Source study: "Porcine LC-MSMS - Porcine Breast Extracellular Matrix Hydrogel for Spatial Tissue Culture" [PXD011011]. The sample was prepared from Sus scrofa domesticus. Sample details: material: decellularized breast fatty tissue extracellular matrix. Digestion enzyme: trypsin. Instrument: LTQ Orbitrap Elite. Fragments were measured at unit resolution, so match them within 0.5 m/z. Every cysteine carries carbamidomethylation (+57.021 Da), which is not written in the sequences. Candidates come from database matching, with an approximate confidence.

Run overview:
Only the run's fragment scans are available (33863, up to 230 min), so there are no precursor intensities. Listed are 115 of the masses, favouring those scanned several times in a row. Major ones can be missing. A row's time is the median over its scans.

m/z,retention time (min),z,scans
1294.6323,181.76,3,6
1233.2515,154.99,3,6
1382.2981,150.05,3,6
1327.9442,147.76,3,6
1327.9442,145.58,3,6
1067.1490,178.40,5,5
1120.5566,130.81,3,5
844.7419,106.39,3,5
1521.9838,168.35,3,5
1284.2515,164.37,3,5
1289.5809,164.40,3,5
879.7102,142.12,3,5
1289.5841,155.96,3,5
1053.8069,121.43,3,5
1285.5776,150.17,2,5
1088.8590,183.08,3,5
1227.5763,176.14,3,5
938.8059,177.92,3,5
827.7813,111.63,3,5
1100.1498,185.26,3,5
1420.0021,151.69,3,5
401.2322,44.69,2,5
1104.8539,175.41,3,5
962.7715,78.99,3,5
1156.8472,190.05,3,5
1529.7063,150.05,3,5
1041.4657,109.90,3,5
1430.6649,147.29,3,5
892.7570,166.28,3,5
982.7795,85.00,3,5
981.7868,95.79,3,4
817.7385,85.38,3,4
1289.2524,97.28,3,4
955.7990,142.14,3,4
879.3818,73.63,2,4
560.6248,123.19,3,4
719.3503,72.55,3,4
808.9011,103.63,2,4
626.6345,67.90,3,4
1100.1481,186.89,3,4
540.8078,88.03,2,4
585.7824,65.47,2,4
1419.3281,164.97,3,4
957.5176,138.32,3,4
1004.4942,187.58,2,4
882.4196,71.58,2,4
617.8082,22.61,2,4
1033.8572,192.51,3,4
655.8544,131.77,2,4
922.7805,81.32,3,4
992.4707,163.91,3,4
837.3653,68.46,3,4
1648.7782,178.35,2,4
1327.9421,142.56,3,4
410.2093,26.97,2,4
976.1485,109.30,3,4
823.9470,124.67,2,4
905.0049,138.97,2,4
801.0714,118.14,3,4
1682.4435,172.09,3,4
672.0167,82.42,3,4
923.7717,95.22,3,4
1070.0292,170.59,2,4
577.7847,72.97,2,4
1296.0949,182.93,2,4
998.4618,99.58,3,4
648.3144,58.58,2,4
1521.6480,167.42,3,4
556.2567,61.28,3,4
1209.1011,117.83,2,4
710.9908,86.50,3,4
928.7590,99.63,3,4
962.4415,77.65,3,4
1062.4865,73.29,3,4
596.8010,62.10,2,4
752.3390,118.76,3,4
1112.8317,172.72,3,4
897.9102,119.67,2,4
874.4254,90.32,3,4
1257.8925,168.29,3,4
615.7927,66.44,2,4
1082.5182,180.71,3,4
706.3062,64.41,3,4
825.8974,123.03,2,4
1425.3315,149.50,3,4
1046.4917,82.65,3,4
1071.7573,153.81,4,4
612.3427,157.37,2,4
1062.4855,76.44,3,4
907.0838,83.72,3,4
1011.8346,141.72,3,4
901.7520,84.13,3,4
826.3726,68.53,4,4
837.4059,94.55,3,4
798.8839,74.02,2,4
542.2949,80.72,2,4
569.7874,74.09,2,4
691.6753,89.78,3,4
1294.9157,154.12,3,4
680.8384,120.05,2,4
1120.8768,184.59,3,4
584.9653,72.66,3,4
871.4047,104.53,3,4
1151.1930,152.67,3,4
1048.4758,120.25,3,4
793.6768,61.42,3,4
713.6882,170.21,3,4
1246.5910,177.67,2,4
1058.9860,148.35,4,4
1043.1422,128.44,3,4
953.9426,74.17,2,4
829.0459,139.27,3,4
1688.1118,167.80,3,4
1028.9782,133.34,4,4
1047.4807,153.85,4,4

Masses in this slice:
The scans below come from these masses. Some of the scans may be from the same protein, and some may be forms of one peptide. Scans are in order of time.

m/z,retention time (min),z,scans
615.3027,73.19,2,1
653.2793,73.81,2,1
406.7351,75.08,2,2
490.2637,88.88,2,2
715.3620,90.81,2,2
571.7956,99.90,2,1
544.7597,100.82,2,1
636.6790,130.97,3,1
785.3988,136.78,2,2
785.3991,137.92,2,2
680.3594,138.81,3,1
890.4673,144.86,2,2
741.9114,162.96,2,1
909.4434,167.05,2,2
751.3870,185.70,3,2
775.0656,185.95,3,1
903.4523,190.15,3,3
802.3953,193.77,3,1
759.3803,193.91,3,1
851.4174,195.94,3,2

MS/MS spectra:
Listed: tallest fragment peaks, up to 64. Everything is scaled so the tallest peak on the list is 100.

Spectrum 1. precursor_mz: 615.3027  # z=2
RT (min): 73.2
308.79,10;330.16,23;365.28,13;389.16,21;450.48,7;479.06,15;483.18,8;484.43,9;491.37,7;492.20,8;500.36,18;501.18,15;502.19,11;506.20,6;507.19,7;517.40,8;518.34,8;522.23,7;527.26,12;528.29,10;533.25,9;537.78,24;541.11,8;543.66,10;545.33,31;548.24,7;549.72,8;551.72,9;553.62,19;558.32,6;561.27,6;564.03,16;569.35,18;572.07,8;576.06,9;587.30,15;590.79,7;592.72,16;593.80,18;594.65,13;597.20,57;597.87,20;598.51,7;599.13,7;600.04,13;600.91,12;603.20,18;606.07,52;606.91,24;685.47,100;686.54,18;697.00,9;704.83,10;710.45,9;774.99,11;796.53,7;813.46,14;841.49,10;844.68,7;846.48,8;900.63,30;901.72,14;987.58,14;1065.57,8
Best hit: DDVSQPAQELK, 99%
Source protein: Collagen alpha-3(VI) chain (COL6A3, A0A8D1N6W3)
Assignments: 330.16 b3, 389.16 y3 or a4, 491.37 y9-H2O++, 500.36 y4-NH3 or y9++, 517.40 y4, 527.26 b5-H2O, 545.33 b5, 606.07 precursor-H2O++, 685.47 y6, 686.54 y6 iso1, 796.53 y7-NH3, 813.46 y7, 841.49 b8, 900.63 y8, 901.72 y8 iso1, 1065.57 b10-H2O

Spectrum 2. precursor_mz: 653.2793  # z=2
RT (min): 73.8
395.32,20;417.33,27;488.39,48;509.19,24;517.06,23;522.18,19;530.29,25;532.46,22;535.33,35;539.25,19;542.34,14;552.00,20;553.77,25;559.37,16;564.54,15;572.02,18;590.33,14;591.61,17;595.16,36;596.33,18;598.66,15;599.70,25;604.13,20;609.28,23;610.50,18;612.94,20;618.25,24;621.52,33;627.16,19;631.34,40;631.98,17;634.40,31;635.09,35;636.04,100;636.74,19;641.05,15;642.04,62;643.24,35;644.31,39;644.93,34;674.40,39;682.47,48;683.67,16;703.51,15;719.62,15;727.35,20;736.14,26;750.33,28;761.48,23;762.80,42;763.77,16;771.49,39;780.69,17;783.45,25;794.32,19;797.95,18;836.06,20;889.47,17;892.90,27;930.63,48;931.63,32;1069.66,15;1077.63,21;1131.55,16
Best hit: NNM(+15.99)FTSEAGYR, 99%
Source protein: Collagen alpha-3(VI) chain (COL6A3, A0A8D1N6W3)
Assignments: 395.32 y3, 595.16 y5, 596.33 y5 iso1, 644.31 precursor-H2O++, 682.47 y6, 783.45 y7, 930.63 y8, 931.63 y8 iso1, 1077.63 y9, 1131.55 b10

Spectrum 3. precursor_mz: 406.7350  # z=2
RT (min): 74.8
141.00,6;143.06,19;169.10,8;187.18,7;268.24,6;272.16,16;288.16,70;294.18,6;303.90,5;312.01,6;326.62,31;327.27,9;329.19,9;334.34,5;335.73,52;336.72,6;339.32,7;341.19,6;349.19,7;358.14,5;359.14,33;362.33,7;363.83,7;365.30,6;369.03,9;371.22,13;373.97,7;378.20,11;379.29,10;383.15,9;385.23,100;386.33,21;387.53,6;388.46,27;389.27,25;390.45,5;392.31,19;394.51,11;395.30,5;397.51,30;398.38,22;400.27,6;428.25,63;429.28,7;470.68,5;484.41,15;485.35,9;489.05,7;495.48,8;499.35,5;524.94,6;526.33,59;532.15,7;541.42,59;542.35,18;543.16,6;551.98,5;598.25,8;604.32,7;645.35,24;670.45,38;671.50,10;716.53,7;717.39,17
Best hit: AAEGVPRL, 99%
Source protein: Collagen alpha-3(VI) chain (COL6A3, A0A8D1N6W3)
Assignments: 143.06 b2, 272.16 b3, 288.16 y2, 329.19 b4, 335.73 y6++, 371.22 y7++, 385.23 y3, 386.33 y3 iso1, 397.51 precursor-H2O++, 400.27 a5, 428.25 b5, 429.28 b5 iso1, 484.41 y4, 541.42 y5, 542.35 y5 iso1, 670.45 y6, 671.50 y6 iso1

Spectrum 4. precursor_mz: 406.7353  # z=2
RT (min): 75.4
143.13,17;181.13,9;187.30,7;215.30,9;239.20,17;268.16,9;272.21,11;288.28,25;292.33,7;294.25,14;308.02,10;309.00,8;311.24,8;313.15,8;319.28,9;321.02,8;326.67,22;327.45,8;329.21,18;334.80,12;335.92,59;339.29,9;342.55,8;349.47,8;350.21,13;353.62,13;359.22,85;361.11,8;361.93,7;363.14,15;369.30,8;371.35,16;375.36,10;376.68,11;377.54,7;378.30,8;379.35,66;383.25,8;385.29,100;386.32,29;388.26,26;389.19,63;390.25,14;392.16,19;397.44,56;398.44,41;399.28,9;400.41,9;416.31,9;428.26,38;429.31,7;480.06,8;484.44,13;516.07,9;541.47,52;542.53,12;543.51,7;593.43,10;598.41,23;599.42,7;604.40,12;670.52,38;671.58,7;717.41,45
Same precursor as scan 3. Recurring here: scan 3's b5, y2, y3, y4, y5, y6, y6++ and y7++.
Best hit: AAEGVPRL, 99%
Source protein: Collagen alpha-3(VI) chain (COL6A3, A0A8D1N6W3)
Assignments: 143.13 b2, 272.21 b3, 288.28 y2, 311.24 b4-H2O, 329.21 b4, 335.92 y6++, 371.35 y7++, 385.29 y3, 386.32 y3 iso1, 428.26 b5, 429.31 b5 iso1, 484.44 y4, 541.47 y5, 542.53 y5 iso1, 670.52 y6, 671.58 y6 iso1

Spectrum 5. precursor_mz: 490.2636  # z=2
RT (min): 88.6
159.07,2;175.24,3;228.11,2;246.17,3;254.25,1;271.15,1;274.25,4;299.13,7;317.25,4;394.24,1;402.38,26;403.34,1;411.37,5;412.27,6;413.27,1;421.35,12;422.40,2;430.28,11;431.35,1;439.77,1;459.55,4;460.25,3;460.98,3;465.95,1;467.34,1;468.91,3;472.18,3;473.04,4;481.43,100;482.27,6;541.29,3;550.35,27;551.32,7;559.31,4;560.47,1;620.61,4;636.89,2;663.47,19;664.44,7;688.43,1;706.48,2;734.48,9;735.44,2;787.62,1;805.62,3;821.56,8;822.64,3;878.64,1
Best hit: TGSALEFVR, 99%
Source protein: Collagen alpha-3(VI) chain (COL6A3, A0A8D1N6W3)
Assignments: 159.07 b2, 175.24 y1, 228.11 b3-H2O, 246.17 b3, 274.25 y2, 299.13 b4-H2O, 317.25 b4, 402.38 y7-H2O++ or a5, 411.37 y7++, 412.27 b5-H2O, 413.27 b5-H2O iso1, 421.35 y3, 422.40 y3 iso1, 430.28 b5, 431.35 b5 iso1, 481.43 precursor-H2O++, 541.29 b6-H2O, 550.35 y4, 551.32 y4 iso1, 559.31 b6, 560.47 b6 iso1, 663.47 y5, 664.44 y5 iso1, 688.43 b7-H2O, 734.48 y6, 735.44 y6 iso1, 805.62 b8, 821.56 y7, 822.64 y7 iso1

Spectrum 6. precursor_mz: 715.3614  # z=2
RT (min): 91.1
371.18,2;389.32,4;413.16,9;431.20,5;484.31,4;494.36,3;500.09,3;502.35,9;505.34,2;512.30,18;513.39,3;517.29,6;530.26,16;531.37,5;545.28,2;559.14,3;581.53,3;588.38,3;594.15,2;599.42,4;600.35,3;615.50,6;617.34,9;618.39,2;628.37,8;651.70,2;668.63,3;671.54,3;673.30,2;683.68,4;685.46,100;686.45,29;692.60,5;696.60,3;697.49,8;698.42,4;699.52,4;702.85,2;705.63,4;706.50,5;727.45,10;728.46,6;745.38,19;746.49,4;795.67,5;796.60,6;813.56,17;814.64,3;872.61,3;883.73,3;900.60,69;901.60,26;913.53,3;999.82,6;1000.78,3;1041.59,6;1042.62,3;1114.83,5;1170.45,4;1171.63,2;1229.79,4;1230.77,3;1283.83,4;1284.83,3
Against scan 1, the neutral mass is about 200.12 Da heavier. Recurring here: that scan's y4, y6, y7 and y8. Shifted by that mass: that scan's b3 to 530.26 (b5 here), b5 to 745.38 (b7 here), b8 to 1041.59 (b10 here).
Best hit: SLDDVSQPAQELK, 99%
Source protein: Collagen alpha-3(VI) chain (COL6A3, A0A8D1N6W3)
Assignments: 389.32 y3, 413.16 b4-H2O, 431.20 b4, 502.35 a5, 512.30 b5-H2O, 513.39 b5-H2O iso1, 517.29 y4, 530.26 b5, 531.37 b5 iso1, 588.38 y5, 599.42 b6-H2O, 617.34 b6, 618.39 b6 iso1, 685.46 y6, 686.45 y6 iso1, 727.45 b7-H2O, 745.38 b7, 746.49 b7 iso1, 813.56 y7, 814.64 y7 iso1, 900.60 y8, 901.60 y8 iso1, 913.53 b9, 1041.59 b10, 1042.62 b10 iso1, 1229.79 y11, 1230.77 y11 iso1

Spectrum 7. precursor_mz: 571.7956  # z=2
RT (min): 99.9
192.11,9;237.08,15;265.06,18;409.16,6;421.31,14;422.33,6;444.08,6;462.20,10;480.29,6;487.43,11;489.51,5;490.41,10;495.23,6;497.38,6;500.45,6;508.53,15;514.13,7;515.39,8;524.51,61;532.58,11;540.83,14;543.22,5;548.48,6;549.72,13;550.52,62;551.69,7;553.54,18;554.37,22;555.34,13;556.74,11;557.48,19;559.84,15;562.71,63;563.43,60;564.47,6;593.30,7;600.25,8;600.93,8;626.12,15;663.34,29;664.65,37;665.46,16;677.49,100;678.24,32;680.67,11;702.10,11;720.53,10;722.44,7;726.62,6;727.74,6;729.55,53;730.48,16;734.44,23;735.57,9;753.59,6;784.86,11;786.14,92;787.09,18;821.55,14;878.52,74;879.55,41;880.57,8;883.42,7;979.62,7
Compared with scan 5, the neutral mass is about 163.06 Da heavier. Shared peaks include that scan's y3, y4, y5, y6 and y7. Moved by the same mass: scan 5's b3 to 409.16 (b4 here), b4 to 480.29 (b5 here), b5 to 593.30 (b6 here), b6 to 722.44 (b7 here).
Best hit: YTGSALEFVR, 99%
Source protein: Collagen alpha-3(VI) chain (COL6A3, A0A8D1N6W3)
Assignments: 237.08 a2, 265.06 b2, 409.16 b4, 421.31 y3, 422.33 y3 iso1, 462.20 b5-H2O, 480.29 b5, 490.41 y9++, 550.52 y4, 551.69 y4 iso1, 562.71 precursor-H2O++, 593.30 b6, 663.34 y5, 722.44 b7, 734.44 y6, 735.57 y6 iso1, 821.55 y7, 878.52 y8, 879.55 y8 iso1, 979.62 y9

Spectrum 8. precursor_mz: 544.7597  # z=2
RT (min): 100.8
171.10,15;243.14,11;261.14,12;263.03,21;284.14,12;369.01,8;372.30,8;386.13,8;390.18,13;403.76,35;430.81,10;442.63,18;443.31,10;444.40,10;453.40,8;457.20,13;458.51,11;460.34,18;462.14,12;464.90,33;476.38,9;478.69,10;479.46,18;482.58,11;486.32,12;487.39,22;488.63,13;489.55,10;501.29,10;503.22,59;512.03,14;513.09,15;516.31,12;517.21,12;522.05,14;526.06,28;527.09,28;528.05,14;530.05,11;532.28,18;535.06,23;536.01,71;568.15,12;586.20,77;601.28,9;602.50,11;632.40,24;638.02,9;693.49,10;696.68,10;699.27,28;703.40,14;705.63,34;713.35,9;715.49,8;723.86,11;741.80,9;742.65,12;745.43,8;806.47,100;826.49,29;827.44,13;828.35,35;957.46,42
Best hit: AADQAELEEI, 99%
Source protein: Collagen alpha-3(VI) chain (COL6A3, A0A8D1N6W3)
Assignments: 243.14 y2-H2O, 261.14 y2, 386.13 b4, 390.18 y3, 457.20 b5, 503.22 y4, 536.01 precursor-H2O++, 568.15 b6-H2O, 586.20 b6, 632.40 y5, 699.27 b7, 703.40 y6, 828.35 b8, 957.46 b9

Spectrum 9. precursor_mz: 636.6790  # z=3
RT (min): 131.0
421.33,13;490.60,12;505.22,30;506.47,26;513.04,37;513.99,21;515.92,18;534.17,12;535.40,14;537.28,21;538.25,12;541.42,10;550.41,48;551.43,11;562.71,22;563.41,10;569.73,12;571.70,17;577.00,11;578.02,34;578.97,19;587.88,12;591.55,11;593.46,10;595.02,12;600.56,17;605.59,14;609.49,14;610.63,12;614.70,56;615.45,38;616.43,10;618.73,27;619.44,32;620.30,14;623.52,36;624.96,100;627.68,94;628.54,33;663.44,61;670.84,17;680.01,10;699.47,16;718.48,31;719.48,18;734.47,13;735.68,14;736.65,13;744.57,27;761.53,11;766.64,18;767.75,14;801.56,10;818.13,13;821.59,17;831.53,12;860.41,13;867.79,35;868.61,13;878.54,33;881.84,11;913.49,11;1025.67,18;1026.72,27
Relative to scan 7, the neutral mass is about 765.44 Da heavier. Shared peaks include scan 7's y3, y4, y5, y6, y7, y8 and y9++.
Best hit: KPLDGAALYTGSALEFVR, 99%
Source protein: Collagen alpha-3(VI) chain (COL6A3, A0A8D1N6W3)
Assignments: 421.33 y3, 490.60 y9++, 515.92 b10++, 550.41 y4, 551.43 y4 iso1, 587.88 b12++, 623.52 b13++, 663.44 y5, 680.01 b14++, 699.47 y13++, 734.47 y6, 744.57 b15++, 766.64 b8, 818.13 b16++, 821.59 y7, 867.79 b17++, 878.54 y8

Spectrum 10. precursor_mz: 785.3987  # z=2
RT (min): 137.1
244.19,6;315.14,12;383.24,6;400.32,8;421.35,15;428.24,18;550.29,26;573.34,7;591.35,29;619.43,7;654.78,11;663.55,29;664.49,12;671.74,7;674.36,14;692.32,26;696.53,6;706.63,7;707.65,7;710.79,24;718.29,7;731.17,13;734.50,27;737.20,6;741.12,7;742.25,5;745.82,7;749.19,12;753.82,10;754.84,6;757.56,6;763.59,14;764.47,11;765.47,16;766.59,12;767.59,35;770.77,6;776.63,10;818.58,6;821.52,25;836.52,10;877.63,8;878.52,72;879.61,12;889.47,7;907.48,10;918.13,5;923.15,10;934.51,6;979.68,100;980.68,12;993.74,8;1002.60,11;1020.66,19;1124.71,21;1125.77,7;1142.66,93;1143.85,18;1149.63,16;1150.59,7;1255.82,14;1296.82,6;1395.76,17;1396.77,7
Compared with scan 9, the neutral mass is about 338.23 Da lighter. Shared peaks include that scan's y3, y4, y5, y6, y7 and y8. Moved by the same mass: scan 9's b8 to 428.24 (b5 here).
Best hit: DGAALYTGSALEFVR, 99%
Source protein: Collagen alpha-3(VI) chain (COL6A3, A0A8D1N6W3)
Assignments: 244.19 b3, 315.14 b4, 400.32 a5, 421.35 y3, 428.24 b5, 550.29 y4, 573.34 b6-H2O, 591.35 b6, 619.43 y11-H2O++, 663.55 y5, 664.49 y5 iso1, 674.36 b7-H2O, 692.32 b7, 734.50 y6, 776.63 precursor-H2O++, 818.58 b9-H2O, 821.52 y7, 836.52 b9, 878.52 y8, 879.61 y8 iso1, 889.47 b10-H2O, 907.48 b10, 979.68 y9, 980.68 y9 iso1, 1002.60 b11-H2O, 1020.66 b11, 1124.71 y10-H2O, 1125.77 y10-H2O iso1, 1142.66 y10, 1143.85 y10 iso1, 1149.63 b12, 1150.59 b12 iso1, 1255.82 y11, 1296.82 b13, 1395.76 b14, 1396.77 b14 iso1

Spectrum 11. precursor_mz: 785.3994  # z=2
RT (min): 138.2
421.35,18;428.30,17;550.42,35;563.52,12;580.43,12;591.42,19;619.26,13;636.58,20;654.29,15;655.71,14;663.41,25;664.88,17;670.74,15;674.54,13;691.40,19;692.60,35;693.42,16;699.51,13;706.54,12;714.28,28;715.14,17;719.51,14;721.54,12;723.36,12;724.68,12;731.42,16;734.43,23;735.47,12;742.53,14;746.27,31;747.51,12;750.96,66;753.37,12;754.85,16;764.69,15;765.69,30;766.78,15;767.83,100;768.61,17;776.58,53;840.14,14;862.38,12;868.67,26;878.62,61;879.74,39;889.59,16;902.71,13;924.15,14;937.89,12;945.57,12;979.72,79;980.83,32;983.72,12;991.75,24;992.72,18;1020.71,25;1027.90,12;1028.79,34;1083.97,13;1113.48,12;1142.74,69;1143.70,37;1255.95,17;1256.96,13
The same precursor as scan 10. Shared peaks include that scan's y3, y4, y5, y6, y8, y9, y10 and y11.
Best hit: DGAALYTGSALEFVR, 99%
Source protein: Collagen alpha-3(VI) chain (COL6A3, A0A8D1N6W3)
Assignments: 421.35 y3, 428.30 b5, 550.42 y4, 591.42 b6, 663.41 y5, 674.54 b7-H2O, 692.60 b7, 693.42 b7 iso1, 699.51 y13++, 731.42 b8-H2O, 734.43 y6, 735.47 y6 iso1, 776.58 precursor-H2O++, 878.62 y8, 879.74 y8 iso1, 889.59 b10-H2O, 979.72 y9, 980.83 y9 iso1, 1020.71 b11, 1142.74 y10, 1143.70 y10 iso1, 1255.95 y11, 1256.96 y11 iso1

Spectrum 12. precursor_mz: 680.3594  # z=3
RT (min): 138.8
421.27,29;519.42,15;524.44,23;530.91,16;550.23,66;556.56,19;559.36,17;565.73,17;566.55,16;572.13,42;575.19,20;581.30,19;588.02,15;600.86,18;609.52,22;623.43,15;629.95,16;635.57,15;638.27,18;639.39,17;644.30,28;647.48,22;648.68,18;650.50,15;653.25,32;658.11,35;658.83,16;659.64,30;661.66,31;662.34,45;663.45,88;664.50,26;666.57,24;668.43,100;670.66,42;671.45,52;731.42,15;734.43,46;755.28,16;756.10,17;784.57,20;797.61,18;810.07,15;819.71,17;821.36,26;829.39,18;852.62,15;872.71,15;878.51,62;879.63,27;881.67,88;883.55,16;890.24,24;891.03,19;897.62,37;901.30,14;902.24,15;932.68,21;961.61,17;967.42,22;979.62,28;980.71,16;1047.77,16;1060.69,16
Compared with scan 9, this peptide measures about 131.04 Da heavier. Shared peaks include that scan's y3, y4, y5, y6, y7 and y8. Shifted by that mass, divided by the ion's charge: that scan's b8 to 897.62 (b9 here), b10++ to 581.30 (b11++ here), b12++ to 653.25 (b13++ here), b15++ to 810.07 (b16++ here), b16++ to 883.55 (b17++ here).
Best hit: MKPLDGAALYTGSALEFVR, 99%
Source protein: Collagen alpha-3(VI) chain (COL6A3, A0A8D1N6W3)
Assignments: 421.27 y3, 530.91 b10++, 550.23 y4, 572.13 y10++, 581.30 b11++, 653.25 b13++, 663.45 y5, 664.50 y5 iso1, 734.43 y6, 784.57 b8, 810.07 b16++, 821.36 y7, 878.51 y8, 879.63 y8 iso1, 883.55 b17++, 897.62 b9, 979.62 y9, 980.71 y9 iso1, 1060.69 b10

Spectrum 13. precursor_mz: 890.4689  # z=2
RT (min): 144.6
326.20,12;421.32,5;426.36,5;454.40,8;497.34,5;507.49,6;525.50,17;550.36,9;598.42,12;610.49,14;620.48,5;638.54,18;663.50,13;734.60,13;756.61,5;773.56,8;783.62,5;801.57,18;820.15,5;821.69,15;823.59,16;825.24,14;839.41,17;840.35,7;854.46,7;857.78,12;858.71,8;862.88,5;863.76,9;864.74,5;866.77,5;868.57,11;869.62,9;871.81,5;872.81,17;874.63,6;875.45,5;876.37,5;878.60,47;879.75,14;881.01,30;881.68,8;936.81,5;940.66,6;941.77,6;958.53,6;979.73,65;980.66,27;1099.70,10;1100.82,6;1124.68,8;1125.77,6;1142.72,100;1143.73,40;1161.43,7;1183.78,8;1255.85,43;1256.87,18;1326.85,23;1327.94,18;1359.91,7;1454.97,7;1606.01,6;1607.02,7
Against scan 9, this peptide measures about 128.09 Da lighter. Recurring here: that scan's y3, y4, y5, y6, y7 and y8. Shifted by that mass: that scan's b8 to 638.54 (b7 here).
Best hit: PLDGAALYTGSALEFVR, 99%
Source protein: Collagen alpha-3(VI) chain (COL6A3, A0A8D1N6W3)
Assignments: 326.20 b3, 421.32 y3, 426.36 a5, 454.40 b5, 497.34 a6, 507.49 b6-H2O, 525.50 b6, 550.36 y4, 610.49 a7, 620.48 b7-H2O, 638.54 b7, 663.50 y5, 734.60 y6, 773.56 a8, 783.62 b8-H2O, 801.57 b8, 821.69 y7, 874.63 a9, 878.60 y8, 879.75 y8 iso1, 881.68 precursor-H2O++, 941.77 b10-H2O, 979.73 y9, 980.66 y9 iso1, 1099.70 b12-H2O, 1100.82 b12-H2O iso1, 1124.68 y10-H2O, 1142.72 y10, 1143.73 y10 iso1, 1255.85 y11, 1256.87 y11 iso1, 1326.85 y12, 1327.94 y12 iso1, 1359.91 b14, 1454.97 y14, 1606.01 b16, 1607.02 b16 iso1

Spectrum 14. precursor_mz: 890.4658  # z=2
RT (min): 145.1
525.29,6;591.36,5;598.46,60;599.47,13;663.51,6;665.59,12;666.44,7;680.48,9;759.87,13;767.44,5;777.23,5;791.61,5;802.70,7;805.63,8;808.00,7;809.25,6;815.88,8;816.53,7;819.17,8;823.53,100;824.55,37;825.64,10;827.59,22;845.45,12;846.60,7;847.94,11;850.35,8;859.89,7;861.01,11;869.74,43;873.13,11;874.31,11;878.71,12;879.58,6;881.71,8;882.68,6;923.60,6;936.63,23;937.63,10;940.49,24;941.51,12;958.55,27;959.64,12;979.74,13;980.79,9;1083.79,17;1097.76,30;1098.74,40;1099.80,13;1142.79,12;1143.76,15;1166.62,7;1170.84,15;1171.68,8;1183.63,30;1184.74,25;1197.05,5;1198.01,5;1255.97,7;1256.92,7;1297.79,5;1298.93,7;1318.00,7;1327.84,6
Same precursor as scan 13. Recurring here: scan 13's b6, y5, y8, y9, y10 and y11.
Best hit: PLDGAALYTGSALEFVR, 65%
Source protein: Collagen alpha-3(VI) chain (COL6A3, A0A8D1N6W3), if the peptide is right
Assignments: 525.29 b6, 663.51 y5, 878.71 y8, 879.58 y8 iso1, 881.71 precursor-H2O++, 979.74 y9, 980.79 y9 iso1, 1142.79 y10, 1255.97 y11, 1256.92 y11 iso1

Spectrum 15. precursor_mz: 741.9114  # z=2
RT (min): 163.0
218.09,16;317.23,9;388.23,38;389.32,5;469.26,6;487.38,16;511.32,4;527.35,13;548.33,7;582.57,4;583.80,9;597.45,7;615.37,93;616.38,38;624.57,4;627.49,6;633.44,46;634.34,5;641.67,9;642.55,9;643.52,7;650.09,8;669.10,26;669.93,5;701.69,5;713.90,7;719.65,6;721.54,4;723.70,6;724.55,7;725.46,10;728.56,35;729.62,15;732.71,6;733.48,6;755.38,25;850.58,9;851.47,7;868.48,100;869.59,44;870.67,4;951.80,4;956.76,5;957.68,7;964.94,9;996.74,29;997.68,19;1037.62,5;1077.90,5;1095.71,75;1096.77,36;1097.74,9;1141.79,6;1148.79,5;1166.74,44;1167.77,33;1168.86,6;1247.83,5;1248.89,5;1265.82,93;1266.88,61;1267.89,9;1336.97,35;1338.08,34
Best hit: LDIGQDLIQVAVAQ, 99%
Source protein: Collagen alpha-3(VI) chain (COL6A3, A0A8D1N6W3)
Assignments: 218.09 y2, 317.23 y3, 388.23 y4, 389.32 y4 iso1, 469.26 y5-H2O, 487.38 y5, 527.35 b5, 597.45 y6-H2O, 615.37 y6, 616.38 y6 iso1, 624.57 b6-H2O, 728.56 y7, 729.62 y7 iso1, 755.38 b7, 850.58 b8-H2O, 868.48 b8, 869.59 b8 iso1, 956.76 y9, 996.74 b9, 997.68 b9 iso1, 1095.71 b10, 1096.77 b10 iso1, 1141.79 y11, 1148.79 b11-H2O, 1166.74 b11, 1167.77 b11 iso1, 1247.83 b12-H2O, 1248.89 b12-NH3, 1265.82 b12, 1266.88 b12 iso1, 1336.97 b13, 1338.08 b13 iso1

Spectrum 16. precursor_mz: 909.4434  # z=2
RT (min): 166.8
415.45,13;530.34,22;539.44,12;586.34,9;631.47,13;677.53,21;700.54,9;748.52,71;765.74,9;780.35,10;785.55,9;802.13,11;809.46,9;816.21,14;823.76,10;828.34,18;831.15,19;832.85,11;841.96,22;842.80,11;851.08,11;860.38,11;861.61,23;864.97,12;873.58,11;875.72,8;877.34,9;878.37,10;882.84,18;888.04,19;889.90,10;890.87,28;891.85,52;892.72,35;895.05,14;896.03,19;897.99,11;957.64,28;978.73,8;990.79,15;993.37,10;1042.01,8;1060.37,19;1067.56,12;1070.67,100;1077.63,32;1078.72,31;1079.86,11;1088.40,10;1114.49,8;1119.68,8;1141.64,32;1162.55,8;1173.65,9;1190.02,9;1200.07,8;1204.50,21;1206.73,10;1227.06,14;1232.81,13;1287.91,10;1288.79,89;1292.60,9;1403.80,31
Compared with scan 8, this peptide measures about 729.37 Da heavier. Shared peaks include that scan's b6 and b9. Shifted by that mass: that scan's y2 to 990.79 (y9 here), y3 to 1119.68 (y10 here), y4 to 1232.81 (y11 here).
Best hit: AADQAELEEIAFDPSLV, 99%
Source protein: Collagen alpha-3(VI) chain (COL6A3, A0A8D1N6W3)
Assignments: 415.45 y4, 530.34 y5, 586.34 b6, 677.53 y6, 748.52 y7, 861.61 y8, 957.64 b9, 990.79 y9, 1070.67 b10, 1119.68 y10, 1141.64 b11, 1232.81 y11, 1288.79 b12, 1403.80 b13

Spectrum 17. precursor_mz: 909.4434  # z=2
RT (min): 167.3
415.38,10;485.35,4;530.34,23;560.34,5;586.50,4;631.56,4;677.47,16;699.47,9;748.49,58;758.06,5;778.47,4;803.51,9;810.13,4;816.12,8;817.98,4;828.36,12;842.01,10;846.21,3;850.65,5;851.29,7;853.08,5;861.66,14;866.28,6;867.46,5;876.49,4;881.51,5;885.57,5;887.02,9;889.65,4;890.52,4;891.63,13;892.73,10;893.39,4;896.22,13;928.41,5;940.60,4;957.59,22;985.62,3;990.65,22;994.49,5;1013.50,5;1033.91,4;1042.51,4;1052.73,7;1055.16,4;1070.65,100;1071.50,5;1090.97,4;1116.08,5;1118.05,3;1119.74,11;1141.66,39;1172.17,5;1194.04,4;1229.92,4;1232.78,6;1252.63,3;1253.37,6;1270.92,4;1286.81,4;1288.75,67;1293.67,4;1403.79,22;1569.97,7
Same precursor as scan 16. Shared peaks include that scan's y4, y5, y6, y7, y8, y9, y10 and y11.
Best hit: AADQAELEEIAFDPSLV, 99%
Source protein: Collagen alpha-3(VI) chain (COL6A3, A0A8D1N6W3)
Assignments: 415.38 y4, 530.34 y5, 586.50 b6, 677.47 y6, 699.47 b7, 748.49 y7, 828.36 b8, 861.66 y8, 940.60 b9-NH3, 957.59 b9, 990.65 y9, 1052.73 b10-H2O, 1070.65 b10, 1071.50 b10 iso1, 1119.74 y10, 1141.66 b11, 1232.78 y11, 1288.75 b12, 1403.79 b13, 1569.97 b15-H2O

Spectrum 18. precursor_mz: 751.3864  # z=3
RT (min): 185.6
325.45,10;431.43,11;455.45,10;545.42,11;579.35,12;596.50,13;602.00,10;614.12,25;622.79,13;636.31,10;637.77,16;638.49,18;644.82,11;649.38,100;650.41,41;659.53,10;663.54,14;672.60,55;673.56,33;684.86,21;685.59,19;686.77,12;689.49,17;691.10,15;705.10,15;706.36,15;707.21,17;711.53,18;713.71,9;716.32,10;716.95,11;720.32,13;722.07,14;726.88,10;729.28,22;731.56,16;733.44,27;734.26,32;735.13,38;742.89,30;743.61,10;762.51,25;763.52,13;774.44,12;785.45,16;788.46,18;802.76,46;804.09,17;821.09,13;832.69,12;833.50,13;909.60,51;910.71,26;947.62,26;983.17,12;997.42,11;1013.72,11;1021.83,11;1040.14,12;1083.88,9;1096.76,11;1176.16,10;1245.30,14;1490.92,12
Best hit: ELEEIAFDPSLVFIPTEFR, 90%
Source protein: Collagen alpha-3(VI) chain (COL6A3, A0A8D1N6W3)
Assignments: 325.45 y5++, 455.45 y7++, 622.79 b11++, 649.38 y5, 650.41 y5 iso1, 663.54 b12-H2O++, 672.60 b12++, 685.59 b6, 762.51 y6, 763.52 y6 iso1, 802.76 b14++, 832.69 b7, 909.60 y7, 910.71 y7 iso1, 947.62 b8, 1490.92 b13

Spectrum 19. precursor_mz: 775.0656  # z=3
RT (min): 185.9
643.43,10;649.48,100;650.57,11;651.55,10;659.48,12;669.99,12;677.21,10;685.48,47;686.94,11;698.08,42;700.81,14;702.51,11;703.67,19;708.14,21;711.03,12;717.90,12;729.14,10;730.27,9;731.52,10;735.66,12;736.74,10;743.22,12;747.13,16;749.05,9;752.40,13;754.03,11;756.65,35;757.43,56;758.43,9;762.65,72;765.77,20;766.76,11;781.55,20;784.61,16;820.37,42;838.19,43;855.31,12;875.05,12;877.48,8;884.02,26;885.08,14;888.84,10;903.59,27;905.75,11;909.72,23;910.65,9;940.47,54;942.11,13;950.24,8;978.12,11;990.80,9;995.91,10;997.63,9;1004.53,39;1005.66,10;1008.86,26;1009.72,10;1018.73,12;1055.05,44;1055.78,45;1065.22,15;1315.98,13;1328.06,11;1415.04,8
Relative to scan 18, the neutral mass is about 71.04 Da heavier. Shared peaks include scan 18's y5, y6 and y7. Shifted by that mass, divided by the ion's charge: scan 18's b6 to 756.65 (b7 here), b7 to 903.59 (b8 here), b8 to 1018.73 (b9 here), b12++ to 708.14 (b13++ here), b14++ to 838.19 (b15++ here).
Best hit: AELEEIAFDPSLVFIPTEFR, 90%
Source protein: Collagen alpha-3(VI) chain (COL6A3, A0A8D1N6W3)
Assignments: 649.48 y5, 650.57 y5 iso1, 685.48 b6, 708.14 b13++, 711.03 y12++, 756.65 b7, 762.65 y6, 781.55 b14++, 784.61 y13++, 820.37 y14++, 838.19 b15++, 903.59 b8, 909.72 y7, 910.65 y7 iso1, 1008.86 y8, 1009.72 y8 iso1, 1018.73 b9, 1315.98 b12, 1415.04 b13

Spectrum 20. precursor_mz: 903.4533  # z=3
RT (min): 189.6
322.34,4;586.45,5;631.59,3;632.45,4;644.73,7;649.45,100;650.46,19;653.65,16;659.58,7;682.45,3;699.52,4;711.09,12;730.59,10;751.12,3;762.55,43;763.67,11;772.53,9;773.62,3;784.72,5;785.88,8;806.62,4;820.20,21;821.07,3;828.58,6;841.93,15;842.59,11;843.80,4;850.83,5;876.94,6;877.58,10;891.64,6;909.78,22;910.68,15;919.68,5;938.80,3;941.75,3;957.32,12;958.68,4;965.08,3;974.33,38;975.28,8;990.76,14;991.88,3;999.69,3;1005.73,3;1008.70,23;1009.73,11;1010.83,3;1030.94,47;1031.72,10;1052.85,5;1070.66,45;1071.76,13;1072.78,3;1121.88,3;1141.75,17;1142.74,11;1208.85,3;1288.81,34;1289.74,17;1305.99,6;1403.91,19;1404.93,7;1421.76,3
Relative to scan 19, this peptide measures about 385.16 Da heavier. Shared peaks include that scan's y5, y6, y7, y8, y12++, y13++ and y14++. Shifted by that mass, divided by the ion's charge: scan 19's b6 to 1070.66 (b10 here), b7 to 1141.75 (b11 here), b8 to 1288.81 (b12 here), b14++ to 974.33 (b18++ here), b15++ to 1030.94 (b19++ here).
Best hit: AADQAELEEIAFDPSLVFIPTEFR, 99%
Source protein: Collagen alpha-3(VI) chain (COL6A3, A0A8D1N6W3)
Assignments: 322.34 y2, 586.45 b6, 631.59 y5-H2O, 632.45 y5-NH3, 649.45 y5, 650.46 y5 iso1, 653.65 y11++, 682.45 b7-NH3, 699.52 b7, 711.09 y12++, 751.12 b14++, 762.55 y6, 763.67 y6 iso1, 784.72 y13++, 820.20 y14++, 828.58 b8, 841.93 b16-H2O++, 876.94 y15++, 909.78 y7, 910.68 y7 iso1, 957.32 b9, 965.08 b18-H2O++, 974.33 b18++, 990.76 y8-H2O, 991.88 y8-H2O iso1, 1005.73 y17++, 1008.70 y8, 1009.73 y8 iso1, 1030.94 b19++, 1070.66 b10, 1071.76 b10 iso1, 1121.88 y9, 1141.75 b11, 1142.74 b11 iso1, 1208.85 y10, 1288.81 b12, 1289.74 b12 iso1, 1305.99 y11, 1403.91 b13 or y12-NH3

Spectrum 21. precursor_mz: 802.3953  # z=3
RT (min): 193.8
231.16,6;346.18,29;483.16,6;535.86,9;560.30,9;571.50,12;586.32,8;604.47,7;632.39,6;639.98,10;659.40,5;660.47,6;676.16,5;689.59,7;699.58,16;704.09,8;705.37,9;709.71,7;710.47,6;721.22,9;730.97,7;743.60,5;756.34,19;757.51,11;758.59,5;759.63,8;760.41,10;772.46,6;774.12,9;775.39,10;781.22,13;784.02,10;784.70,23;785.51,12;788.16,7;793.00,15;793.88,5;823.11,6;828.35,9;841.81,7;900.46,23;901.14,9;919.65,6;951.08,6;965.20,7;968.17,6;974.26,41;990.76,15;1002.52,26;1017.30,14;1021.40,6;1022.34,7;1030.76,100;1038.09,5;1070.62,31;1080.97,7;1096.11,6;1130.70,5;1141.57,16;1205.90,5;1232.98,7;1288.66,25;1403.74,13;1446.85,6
Against scan 20, this peptide measures about 303.17 Da lighter. Shared peaks include scan 20's b6, b7, b8, b10, b11, b12, b18++ and b19++. Moved by the same mass: that scan's y5 to 346.18 (y3 here), y8 to 705.37 (y6 here), y11 to 1002.52 (y9 here).
Best hit: AADQAELEEIAFDPSLVFIPTE, 90%
Source protein: Collagen alpha-3(VI) chain (COL6A3, A0A8D1N6W3)
Assignments: 231.16 y2-H2O, 346.18 y3, 535.86 b10++, 571.50 b11++, 586.32 b6, 699.58 b7, 705.37 y6, 828.35 b8, 900.46 b17++, 965.20 b18-H2O++, 974.26 b18++, 1002.52 y9, 1030.76 b19++, 1070.62 b10, 1141.57 b11, 1288.66 b12, 1403.74 b13

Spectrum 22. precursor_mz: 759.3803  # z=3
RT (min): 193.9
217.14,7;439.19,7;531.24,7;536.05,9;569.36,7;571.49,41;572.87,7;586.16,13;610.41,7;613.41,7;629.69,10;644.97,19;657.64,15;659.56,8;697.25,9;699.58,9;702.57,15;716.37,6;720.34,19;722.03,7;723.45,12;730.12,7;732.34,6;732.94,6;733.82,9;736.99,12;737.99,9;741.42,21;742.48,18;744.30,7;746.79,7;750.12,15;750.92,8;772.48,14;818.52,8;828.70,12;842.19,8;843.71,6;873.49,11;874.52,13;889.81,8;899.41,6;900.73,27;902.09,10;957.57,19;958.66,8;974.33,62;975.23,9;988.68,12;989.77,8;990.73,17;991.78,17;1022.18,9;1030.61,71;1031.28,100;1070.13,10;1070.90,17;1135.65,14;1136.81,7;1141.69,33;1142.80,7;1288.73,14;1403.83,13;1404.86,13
Compared with scan 21, this peptide measures about 129.05 Da lighter. The peaks in common include that scan's b10++, b11, b11++, b12, b13, b17++, b18++ and b19++. Shifted by that mass: scan 21's y3 to 217.14 (y2 here), y9 to 873.49 (y8 here).
Best hit: AADQAELEEIAFDPSLVFIPT, 90%
Source protein: Collagen alpha-3(VI) chain (COL6A3, A0A8D1N6W3)
Assignments: 217.14 y2, 439.19 b5-H2O, 536.05 b10++, 569.36 b6-NH3, 571.49 b11++, 644.97 b12++, 699.58 b7, 702.57 b13++, 828.70 b8, 842.19 b16-H2O++, 873.49 y8, 900.73 b17++, 957.57 b9, 958.66 b9 iso1, 974.33 b18++, 988.68 y9, 989.77 y9 iso1, 1030.61 b19++, 1070.13 b20-H2O++, 1135.65 y10, 1136.81 y10 iso1, 1141.69 b11, 1142.80 b11 iso1, 1288.73 b12, 1403.83 b13, 1404.86 b13 iso1

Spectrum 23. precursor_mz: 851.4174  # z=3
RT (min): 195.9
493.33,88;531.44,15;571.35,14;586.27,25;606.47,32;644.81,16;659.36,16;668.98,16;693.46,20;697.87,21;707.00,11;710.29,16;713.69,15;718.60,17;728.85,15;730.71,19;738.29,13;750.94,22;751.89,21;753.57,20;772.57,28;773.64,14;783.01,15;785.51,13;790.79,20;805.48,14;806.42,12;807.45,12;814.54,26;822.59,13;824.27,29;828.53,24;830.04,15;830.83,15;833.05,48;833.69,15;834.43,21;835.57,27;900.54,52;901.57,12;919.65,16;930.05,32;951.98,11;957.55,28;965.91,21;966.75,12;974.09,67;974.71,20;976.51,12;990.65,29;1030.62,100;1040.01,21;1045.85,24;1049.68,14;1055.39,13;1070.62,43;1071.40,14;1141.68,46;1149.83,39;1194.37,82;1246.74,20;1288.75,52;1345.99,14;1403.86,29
Against scan 21, the neutral mass is about 147.07 Da heavier. Shared peaks include that scan's b10, b11, b11++, b12, b13, b17++, b18++ and b19++. Shifted by that mass: that scan's y3 to 493.33 (y4 here), y9 to 1149.83 (y10 here).
Best hit: AADQAELEEIAFDPSLVFIPTEF, 99%
Source protein: Collagen alpha-3(VI) chain (COL6A3, A0A8D1N6W3)
Assignments: 493.33 y4, 571.35 b11++, 606.47 y5, 693.46 b13-H2O++, 750.94 b14++, 753.57 y6, 785.51 b15-H2O++, 828.53 b8, 900.54 b17++, 957.55 b9, 974.09 b18++, 1030.62 b19++, 1070.62 b10, 1141.68 b11, 1149.83 y10, 1194.37 b22++, 1288.75 b12, 1403.86 b13

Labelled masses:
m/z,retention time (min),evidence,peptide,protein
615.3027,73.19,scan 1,DDVSQPAQELK,COL6A3
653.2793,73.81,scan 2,NNM(+15.99)FTSEAGYR,COL6A3
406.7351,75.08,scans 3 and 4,AAEGVPRL,COL6A3
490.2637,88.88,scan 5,TGSALEFVR,COL6A3
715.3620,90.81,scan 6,SLDDVSQPAQELK,COL6A3
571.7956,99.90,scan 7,YTGSALEFVR,COL6A3
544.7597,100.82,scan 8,AADQAELEEI,COL6A3
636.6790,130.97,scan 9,KPLDGAALYTGSALEFVR,COL6A3
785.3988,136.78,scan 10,DGAALYTGSALEFVR,COL6A3
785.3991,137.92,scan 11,DGAALYTGSALEFVR,COL6A3
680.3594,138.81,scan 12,MKPLDGAALYTGSALEFVR,COL6A3
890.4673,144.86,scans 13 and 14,PLDGAALYTGSALEFVR,COL6A3
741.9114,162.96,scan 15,LDIGQDLIQVAVAQ,COL6A3
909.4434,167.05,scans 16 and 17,AADQAELEEIAFDPSLV,COL6A3
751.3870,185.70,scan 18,ELEEIAFDPSLVFIPTEFR,COL6A3
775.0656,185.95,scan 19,AELEEIAFDPSLVFIPTEFR,COL6A3
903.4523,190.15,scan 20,AADQAELEEIAFDPSLVFIPTEFR,COL6A3
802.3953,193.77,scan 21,AADQAELEEIAFDPSLVFIPTE,COL6A3
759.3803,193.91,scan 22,AADQAELEEIAFDPSLVFIPT,COL6A3
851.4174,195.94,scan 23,AADQAELEEIAFDPSLVFIPTEF,COL6A3

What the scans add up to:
- Scans 1, 2, 3, 4, 5, 6, 7, 8, 9, 10, 11, 12, 13, 15, 16, 17, 18, 19, 20, 21, 22 and 23: 19 peptides of Collagen alpha-3(VI) chain (COL6A3, A0A8D1N6W3). These scans cover residues 268-281, 308-345, 354-366 and 379-402 of its 2917 residues. Scan 14 may belong here too.